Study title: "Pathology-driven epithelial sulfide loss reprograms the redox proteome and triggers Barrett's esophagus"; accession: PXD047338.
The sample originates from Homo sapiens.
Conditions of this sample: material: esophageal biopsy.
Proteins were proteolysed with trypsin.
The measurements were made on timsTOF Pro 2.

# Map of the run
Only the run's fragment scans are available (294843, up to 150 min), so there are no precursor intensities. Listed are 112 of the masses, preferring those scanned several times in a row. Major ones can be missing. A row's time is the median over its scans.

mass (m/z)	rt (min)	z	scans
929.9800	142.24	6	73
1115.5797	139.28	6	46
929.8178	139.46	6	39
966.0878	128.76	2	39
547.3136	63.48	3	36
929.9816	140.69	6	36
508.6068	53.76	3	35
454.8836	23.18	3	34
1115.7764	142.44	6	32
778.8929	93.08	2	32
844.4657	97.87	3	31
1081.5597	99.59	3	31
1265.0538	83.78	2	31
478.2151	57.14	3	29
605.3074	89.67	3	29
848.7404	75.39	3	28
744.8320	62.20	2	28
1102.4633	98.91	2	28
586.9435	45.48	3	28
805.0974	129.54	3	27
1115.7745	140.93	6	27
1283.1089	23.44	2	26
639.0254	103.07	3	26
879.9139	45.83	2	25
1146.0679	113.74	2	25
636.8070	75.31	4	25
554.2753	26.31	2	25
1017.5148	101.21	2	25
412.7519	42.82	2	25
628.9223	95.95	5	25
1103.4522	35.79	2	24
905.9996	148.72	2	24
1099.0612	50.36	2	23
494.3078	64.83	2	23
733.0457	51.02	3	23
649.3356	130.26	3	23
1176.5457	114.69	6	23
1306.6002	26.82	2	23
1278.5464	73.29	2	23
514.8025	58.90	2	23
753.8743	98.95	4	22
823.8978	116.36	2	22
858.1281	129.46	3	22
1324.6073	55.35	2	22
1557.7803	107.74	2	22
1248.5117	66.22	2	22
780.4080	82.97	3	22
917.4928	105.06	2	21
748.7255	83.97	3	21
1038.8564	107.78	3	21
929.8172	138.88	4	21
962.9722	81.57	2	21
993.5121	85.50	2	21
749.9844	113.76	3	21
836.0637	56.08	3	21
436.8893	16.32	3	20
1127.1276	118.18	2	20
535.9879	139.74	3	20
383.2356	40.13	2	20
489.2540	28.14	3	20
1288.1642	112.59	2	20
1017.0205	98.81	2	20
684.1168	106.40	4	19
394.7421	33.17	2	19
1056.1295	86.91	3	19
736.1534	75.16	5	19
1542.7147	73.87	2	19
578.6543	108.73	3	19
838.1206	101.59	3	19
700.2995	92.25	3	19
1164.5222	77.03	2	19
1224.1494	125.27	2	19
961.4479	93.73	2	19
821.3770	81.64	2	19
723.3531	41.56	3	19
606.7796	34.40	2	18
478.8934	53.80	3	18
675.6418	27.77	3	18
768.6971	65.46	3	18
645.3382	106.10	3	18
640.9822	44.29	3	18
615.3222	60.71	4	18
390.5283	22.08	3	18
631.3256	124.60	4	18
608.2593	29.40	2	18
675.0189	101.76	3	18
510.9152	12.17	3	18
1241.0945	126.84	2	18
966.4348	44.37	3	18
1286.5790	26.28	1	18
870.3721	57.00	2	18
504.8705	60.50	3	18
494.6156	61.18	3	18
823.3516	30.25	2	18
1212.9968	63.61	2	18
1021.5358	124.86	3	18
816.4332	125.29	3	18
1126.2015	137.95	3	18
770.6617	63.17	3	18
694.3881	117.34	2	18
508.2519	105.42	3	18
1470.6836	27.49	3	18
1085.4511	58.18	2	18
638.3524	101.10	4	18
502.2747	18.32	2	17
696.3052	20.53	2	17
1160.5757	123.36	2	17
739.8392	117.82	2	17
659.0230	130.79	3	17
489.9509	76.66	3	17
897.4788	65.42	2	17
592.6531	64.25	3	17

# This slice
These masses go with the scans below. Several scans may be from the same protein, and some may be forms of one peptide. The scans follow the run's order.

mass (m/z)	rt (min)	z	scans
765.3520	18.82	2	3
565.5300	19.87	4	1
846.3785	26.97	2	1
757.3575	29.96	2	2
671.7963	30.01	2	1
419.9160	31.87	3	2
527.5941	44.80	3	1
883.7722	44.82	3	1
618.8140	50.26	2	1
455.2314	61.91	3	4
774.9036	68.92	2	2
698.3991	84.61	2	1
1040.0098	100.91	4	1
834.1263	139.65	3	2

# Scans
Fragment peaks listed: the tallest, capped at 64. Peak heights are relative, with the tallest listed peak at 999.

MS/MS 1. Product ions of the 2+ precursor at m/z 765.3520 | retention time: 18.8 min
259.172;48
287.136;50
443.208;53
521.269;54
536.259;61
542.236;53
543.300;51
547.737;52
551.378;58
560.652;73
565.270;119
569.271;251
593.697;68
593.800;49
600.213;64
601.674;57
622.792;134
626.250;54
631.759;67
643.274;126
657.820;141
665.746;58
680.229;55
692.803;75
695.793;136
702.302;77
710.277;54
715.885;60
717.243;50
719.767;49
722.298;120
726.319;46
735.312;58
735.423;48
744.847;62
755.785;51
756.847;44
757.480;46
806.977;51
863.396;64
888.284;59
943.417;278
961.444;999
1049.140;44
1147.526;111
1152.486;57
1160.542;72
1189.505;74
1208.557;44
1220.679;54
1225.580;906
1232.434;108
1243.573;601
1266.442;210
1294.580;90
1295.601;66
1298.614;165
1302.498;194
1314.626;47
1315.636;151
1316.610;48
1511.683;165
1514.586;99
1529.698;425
Shortlist: unidentified

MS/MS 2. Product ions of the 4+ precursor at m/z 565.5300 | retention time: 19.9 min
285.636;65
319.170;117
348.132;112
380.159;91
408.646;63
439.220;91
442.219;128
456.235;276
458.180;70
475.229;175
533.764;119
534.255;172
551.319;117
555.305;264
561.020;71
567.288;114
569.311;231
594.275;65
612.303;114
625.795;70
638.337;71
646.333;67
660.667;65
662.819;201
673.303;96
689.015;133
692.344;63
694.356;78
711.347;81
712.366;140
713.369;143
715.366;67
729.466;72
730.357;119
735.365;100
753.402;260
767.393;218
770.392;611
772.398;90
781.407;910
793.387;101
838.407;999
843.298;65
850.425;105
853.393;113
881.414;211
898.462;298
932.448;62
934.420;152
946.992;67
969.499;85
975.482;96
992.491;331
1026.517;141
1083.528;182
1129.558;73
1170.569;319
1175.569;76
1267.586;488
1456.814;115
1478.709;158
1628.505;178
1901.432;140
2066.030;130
Shortlist:
- AGAGR(me)GAPEGPGPSGGAQGGSIHSGR	70%
- AGAGRGAPE(me)GPGPSGGAQGGSIHSGR	10%
Same sequence; the site is what is uncertain.
From: Sulfiredoxin-1 (SRXN1, Q9BYN0), if the peptide is right
Peak labels (top candidate):
ion	m/z
y3	319.170
y15^3	442.219
y4	456.235
y12-NH3^2	533.764
b7	555.305
precursor-H2O^4	561.020
y5	569.311
y14-NH3^2	625.795
y6-H2O	638.337
y15^2	662.819
y16^2	711.347
y7	713.369
a9	753.402
y8	770.392
b9	781.407
b20-H2O^2	793.387
b10	838.407
y9-NH3	881.414
y9	898.462
y10	969.499
b12-NH3	975.482
b12	992.491
y11	1026.517
y12	1083.528
y13	1170.569
y17	1478.709

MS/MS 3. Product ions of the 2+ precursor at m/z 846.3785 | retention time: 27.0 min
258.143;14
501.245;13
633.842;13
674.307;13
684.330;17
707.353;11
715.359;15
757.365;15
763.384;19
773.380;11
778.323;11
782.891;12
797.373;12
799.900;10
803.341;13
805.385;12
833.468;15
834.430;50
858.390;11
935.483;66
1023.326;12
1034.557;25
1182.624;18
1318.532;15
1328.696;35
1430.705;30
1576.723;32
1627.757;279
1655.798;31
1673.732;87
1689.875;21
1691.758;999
Shortlist:
- DM(ox)TM(ox)FVTASKDNTAK	90%
From: Eukaryotic translation initiation factor 3 subunit I (EIF3I, Q13347)
Peak labels:
ion	m/z
y13^2	715.359
y7	763.384
y8	834.430
y9	935.483
y10	1034.557
y14	1576.723
precursor	1691.758

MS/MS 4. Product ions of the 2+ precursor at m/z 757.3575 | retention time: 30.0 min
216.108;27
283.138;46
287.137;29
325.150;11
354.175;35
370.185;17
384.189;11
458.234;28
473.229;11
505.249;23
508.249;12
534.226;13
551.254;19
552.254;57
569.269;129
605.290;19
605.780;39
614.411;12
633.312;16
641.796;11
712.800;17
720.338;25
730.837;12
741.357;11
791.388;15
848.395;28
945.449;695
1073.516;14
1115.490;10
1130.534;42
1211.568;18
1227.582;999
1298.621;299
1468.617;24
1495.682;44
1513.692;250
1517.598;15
Shortlist:
- SQAPGQPGASQWGSR	99%
From: DAZ-associated protein 1 (DAZAP1, Q96EP5)
Peak labels:
ion	m/z
internal-PGQ	283.138
b3	287.137
internal-QAPG	354.175
b4	384.189
y9^2	473.229
y4	505.249
internal-PGQPGA	508.249
b6-H2O	551.254
b6	569.269
y12-H2O^2	605.290
y12-NH3^2	605.780
y5	633.312
y6	720.338
y7	791.388
y8	848.395
y9	945.449
y10	1073.516
y11	1130.534
y12	1227.582
y13	1298.621

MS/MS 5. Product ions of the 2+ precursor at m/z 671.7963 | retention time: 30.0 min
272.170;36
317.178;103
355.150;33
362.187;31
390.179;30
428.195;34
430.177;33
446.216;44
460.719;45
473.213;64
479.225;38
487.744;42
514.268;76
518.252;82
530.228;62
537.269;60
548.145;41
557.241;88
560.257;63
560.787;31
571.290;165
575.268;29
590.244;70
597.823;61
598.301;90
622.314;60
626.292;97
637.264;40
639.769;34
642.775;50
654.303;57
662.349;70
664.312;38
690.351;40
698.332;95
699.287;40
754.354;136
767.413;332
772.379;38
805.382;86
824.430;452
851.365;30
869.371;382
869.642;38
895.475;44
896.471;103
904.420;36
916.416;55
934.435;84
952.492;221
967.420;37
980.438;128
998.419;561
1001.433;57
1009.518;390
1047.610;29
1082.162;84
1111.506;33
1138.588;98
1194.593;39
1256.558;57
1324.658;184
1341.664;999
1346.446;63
Shortlist:
- SSGIEN(deam)GAFQGM(ox)K	99%
From: Decorin (DCN, P07585)
Peak labels:
ion	m/z
y4	479.225
y5	626.292
y7-CH4SO	690.351
b8-H2O	699.287
y7	754.354
y8-CH4SO	805.382
y8	869.371
y9	998.419
y10	1111.506

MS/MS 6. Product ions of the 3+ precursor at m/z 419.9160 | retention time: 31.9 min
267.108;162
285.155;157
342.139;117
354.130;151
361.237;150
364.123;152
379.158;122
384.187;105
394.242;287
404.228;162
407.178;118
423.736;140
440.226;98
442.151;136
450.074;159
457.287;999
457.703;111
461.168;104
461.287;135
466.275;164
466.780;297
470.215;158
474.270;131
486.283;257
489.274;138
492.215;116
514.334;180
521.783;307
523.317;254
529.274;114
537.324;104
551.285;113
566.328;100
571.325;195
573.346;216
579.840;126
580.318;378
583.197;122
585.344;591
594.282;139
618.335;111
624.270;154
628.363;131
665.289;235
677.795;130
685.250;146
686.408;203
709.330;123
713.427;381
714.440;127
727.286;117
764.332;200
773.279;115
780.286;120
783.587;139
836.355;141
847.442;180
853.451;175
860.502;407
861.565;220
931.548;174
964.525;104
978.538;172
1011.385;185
Shortlist:
- VNLAFKQPGKR	98%
From: Vacuolar protein sorting-associated protein 26A (VPS26A, O75436)
Peak labels:
ion	m/z
internal-FKQ	404.228
y4	457.287
y8^2	466.275
y10-NH3^2	571.325
y10^2	579.840
y5	585.344
y7	860.502
y8	931.548

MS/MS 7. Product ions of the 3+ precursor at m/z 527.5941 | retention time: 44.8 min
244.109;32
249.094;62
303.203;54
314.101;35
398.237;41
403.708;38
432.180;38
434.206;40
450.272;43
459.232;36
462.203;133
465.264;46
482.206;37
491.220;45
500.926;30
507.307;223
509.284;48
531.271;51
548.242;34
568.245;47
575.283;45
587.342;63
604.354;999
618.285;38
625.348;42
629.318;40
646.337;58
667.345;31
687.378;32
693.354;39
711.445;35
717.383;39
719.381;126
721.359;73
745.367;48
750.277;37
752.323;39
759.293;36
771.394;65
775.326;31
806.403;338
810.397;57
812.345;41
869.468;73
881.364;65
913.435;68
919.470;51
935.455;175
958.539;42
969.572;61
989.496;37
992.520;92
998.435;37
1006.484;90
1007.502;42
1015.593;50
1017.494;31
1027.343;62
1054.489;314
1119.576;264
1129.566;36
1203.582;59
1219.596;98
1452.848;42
Shortlist:
- TM(ox)NVLAESDPGFKR	99%
From: Protein NOXP20 (FAM114A1, Q8IWE2)
Peak labels:
ion	m/z
b2	249.094
internal-NVLA	398.237
y7^2	403.708
a4	434.206
y8-H2O^2	459.232
b4	462.203
y4	507.307
b5	575.283
y5	604.354
y6	719.381
y7	806.403
y8	935.455
y9	1006.484
y10	1119.576

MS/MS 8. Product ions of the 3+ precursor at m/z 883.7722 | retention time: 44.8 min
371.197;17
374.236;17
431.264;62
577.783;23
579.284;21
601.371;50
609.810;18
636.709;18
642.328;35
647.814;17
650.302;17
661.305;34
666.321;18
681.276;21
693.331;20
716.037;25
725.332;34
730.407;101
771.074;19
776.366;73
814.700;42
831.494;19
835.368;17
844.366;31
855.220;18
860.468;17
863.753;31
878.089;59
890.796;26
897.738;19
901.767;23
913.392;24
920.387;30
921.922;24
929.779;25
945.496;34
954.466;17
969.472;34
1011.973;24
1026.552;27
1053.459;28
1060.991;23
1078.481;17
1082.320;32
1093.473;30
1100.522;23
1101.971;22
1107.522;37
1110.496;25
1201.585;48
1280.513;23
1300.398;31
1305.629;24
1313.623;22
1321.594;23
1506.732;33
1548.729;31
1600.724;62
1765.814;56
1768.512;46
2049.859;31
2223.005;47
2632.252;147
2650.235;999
Shortlist:
- QKPM(ox)NVGLSETQNGGM(ox)SQEAVGNIK	90%
From: ATP-dependent RNA helicase DDX18 (DDX18, Q9NVP1)
Peak labels:
ion	m/z
y3	374.236
y4	431.264
y6	601.371
y7	730.407
b16-NH3^2	844.366
precursor-NH3^3	878.089
y9	945.496
b9-NH3	954.466
b10	1100.522
b11	1201.585
y17	1765.814

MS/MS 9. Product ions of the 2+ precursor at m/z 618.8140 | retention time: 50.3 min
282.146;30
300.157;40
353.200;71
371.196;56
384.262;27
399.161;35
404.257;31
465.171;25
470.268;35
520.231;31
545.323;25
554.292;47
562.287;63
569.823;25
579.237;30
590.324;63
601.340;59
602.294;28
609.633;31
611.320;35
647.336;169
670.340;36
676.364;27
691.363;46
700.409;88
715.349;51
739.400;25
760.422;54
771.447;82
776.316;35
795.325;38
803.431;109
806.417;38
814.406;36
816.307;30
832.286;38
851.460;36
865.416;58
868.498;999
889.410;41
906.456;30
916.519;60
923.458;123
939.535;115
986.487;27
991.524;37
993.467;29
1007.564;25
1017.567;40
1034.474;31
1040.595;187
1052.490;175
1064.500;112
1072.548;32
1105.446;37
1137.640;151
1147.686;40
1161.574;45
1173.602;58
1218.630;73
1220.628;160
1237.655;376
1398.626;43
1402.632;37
Shortlist:
- AIEM(diox)LGGELGSK	40%
From: Fumarate hydratase, mitochondrial (FH, P07954), if the peptide is right
Peak labels:
ion	m/z
y4	404.257
y6	590.324
y7	647.336
y8	760.422
y9	923.458
y10-H2O	1034.474
y10	1052.490

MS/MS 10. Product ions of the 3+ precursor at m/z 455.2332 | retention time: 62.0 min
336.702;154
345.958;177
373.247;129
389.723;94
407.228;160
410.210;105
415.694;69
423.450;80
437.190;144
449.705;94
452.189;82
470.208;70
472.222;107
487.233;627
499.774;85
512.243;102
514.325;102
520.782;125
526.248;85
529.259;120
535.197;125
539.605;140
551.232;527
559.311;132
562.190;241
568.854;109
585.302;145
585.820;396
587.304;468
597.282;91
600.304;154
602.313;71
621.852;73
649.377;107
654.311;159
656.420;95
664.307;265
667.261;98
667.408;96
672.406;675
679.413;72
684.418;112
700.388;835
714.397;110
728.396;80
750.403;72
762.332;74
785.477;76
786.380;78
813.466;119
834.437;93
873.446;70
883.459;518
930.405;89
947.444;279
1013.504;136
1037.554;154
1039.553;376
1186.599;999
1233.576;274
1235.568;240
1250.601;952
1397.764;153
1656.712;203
Shortlist:
- LFRPWLNM(ox)DR	95%
From: Branched-chain-amino-acid aminotransferase, mitochondrial (BCAT2, O15382)
Peak labels:
ion	m/z
y3	437.190
b8-NH3^2	529.259
y4	551.232
internal-FRPW	587.304
y5	664.307
b5	700.388
a6	785.477
b6	813.466
y7-NH3	930.405
y7	947.444
y9-NH3	1233.576
y9	1250.601

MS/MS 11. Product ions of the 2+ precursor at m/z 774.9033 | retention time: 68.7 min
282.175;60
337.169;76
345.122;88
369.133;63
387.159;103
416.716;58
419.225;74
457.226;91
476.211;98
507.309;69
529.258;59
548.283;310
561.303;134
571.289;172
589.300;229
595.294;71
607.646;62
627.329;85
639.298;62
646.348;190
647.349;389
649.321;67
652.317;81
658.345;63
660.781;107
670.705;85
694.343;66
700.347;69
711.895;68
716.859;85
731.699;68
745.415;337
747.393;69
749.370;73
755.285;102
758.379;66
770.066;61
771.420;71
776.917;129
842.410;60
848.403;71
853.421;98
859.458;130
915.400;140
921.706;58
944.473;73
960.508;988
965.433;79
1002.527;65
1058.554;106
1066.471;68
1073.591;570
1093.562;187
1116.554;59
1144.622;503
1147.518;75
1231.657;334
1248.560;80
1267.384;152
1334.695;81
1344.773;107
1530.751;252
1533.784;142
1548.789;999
Shortlist:
- GM(ox)LSAITNVVQNTGK	99%
From: Protein NOXP20 (FAM114A1, Q8IWE2)
Peak labels:
ion	m/z
y4	419.225
b5	476.211
a6	561.303
b6-H2O	571.289
b6	589.300
y6	646.348
y7	745.415
y8	859.458
y9	960.508
b10	1002.527
y10	1073.591
y11	1144.622
y12	1231.657
precursor	1548.789

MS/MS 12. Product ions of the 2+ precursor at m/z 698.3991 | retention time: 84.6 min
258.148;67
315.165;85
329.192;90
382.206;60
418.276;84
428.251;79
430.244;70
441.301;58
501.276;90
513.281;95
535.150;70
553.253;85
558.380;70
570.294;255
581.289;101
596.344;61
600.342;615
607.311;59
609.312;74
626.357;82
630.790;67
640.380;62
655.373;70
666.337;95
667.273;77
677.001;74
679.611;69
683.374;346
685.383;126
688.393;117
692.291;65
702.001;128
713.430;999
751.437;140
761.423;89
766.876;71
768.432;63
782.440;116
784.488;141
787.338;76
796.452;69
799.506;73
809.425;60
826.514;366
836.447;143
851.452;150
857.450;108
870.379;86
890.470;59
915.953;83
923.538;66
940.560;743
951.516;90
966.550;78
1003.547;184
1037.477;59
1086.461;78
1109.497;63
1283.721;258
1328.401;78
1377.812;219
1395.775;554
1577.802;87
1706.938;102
Shortlist:
- LGN(deam)GINIIVATPGR	90%
From: ATP-dependent RNA helicase DDX18 (DDX18, Q9NVP1)
Peak labels:
ion	m/z
a3	258.148
y3	329.192
y4	430.244
y5	501.276
b6-NH3	553.253
b6	570.294
y6	600.342
a7	655.373
b7-NH3	666.337
b7	683.374
y7	713.430
b8	796.452
y8	826.514
y9-NH3	923.538
y9	940.560
b10	966.550

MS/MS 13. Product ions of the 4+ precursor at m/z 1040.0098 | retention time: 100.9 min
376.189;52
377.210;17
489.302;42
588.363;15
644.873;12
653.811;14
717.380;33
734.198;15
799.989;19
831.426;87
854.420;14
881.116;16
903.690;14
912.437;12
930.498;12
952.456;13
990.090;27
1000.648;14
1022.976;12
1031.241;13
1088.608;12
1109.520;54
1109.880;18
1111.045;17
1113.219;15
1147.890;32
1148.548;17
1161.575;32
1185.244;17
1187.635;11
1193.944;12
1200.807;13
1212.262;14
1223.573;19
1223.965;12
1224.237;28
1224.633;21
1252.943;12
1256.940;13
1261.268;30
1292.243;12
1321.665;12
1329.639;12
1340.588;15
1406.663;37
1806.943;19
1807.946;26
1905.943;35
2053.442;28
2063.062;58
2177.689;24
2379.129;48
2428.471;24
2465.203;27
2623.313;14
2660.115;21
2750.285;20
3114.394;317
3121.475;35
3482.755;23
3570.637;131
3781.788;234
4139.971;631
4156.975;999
Shortlist:
- AADEVAEGKLNDHFPLVVWQTGSGTQTNM(ox)NVNEVISNR	90%
From: Fumarate hydratase, mitochondrial (FH, P07954)
Peak labels:
ion	m/z
y3	376.189
y6	717.380
y7	831.426
b16^2	854.420
y8	930.498
b31^3	1109.520
b34^3	1223.573
b35^3	1261.268
y24-H2O^2	1321.665
y12	1406.663
b18	1905.943
b23	2465.203
b25	2623.313
b35	3781.788
precursor	4156.975

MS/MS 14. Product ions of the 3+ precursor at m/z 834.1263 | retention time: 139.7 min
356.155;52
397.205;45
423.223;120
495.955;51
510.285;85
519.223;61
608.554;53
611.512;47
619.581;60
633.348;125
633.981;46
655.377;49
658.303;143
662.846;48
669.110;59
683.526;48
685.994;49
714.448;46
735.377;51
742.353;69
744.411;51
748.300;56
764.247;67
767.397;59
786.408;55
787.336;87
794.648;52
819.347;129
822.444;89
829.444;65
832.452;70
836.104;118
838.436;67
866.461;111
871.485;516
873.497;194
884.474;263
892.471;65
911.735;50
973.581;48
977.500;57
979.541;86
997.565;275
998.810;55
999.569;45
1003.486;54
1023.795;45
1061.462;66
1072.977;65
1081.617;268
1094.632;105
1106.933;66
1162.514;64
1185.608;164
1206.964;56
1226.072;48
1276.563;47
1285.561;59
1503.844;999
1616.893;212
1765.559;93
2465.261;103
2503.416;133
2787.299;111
Shortlist:
- DLVTVEQVLPPVEPIPLGELSQK	60%
From: Protein FAM83F (FAM83F, Q8NEG4), if the peptide is right
Peak labels:
ion	m/z
internal-PPVE	423.223
b5-H2O	510.285
y12^2	655.377
b7-H2O	767.397
b8-H2O	866.461
y8	871.485
b8	884.474
b9-H2O	979.541
b9	997.565
y10	1081.617
y14	1503.844

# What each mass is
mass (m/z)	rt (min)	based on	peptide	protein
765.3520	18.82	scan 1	unknown	-
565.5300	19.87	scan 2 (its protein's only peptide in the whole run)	AGAGR(me)GAPEGPGPSGGAQGGSIHSGR (uncertain)	SRXN1, if the peptide is right (rests on one peptide)
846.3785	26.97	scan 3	DM(ox)TM(ox)FVTASKDNTAK	EIF3I
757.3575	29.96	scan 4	SQAPGQPGASQWGSR	DAZAP1
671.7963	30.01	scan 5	SSGIEN(deam)GAFQGM(ox)K	DCN
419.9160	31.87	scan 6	VNLAFKQPGKR	VPS26A
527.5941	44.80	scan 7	TM(ox)NVLAESDPGFKR	FAM114A1
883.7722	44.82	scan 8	QKPM(ox)NVGLSETQNGGM(ox)SQEAVGNIK	DDX18
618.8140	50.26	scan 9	AIEM(diox)LGGELGSK (only a guess)	FH, if the peptide is right
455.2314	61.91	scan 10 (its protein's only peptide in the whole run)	LFRPWLNM(ox)DR	BCAT2 (rests on one peptide)
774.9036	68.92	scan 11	GM(ox)LSAITNVVQNTGK	FAM114A1
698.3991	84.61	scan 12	LGN(deam)GINIIVATPGR	DDX18
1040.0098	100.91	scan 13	AADEVAEGKLNDHFPLVVWQTGSGTQTNM(ox)NVNEVISNR	FH
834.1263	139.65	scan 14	DLVTVEQVLPPVEPIPLGELSQK (uncertain)	FAM83F, if the peptide is right

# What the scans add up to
- Scans 7 and 11: 2 peptides of Protein NOXP20 (FAM114A1, Q8IWE2). These scans cover residues 207-221 and 238-251 of its 563 residues.
- Scans 8 and 12: 2 peptides of ATP-dependent RNA helicase DDX18 (DDX18, Q9NVP1). These scans cover residues 58-82 and 298-311 of its 670 residues.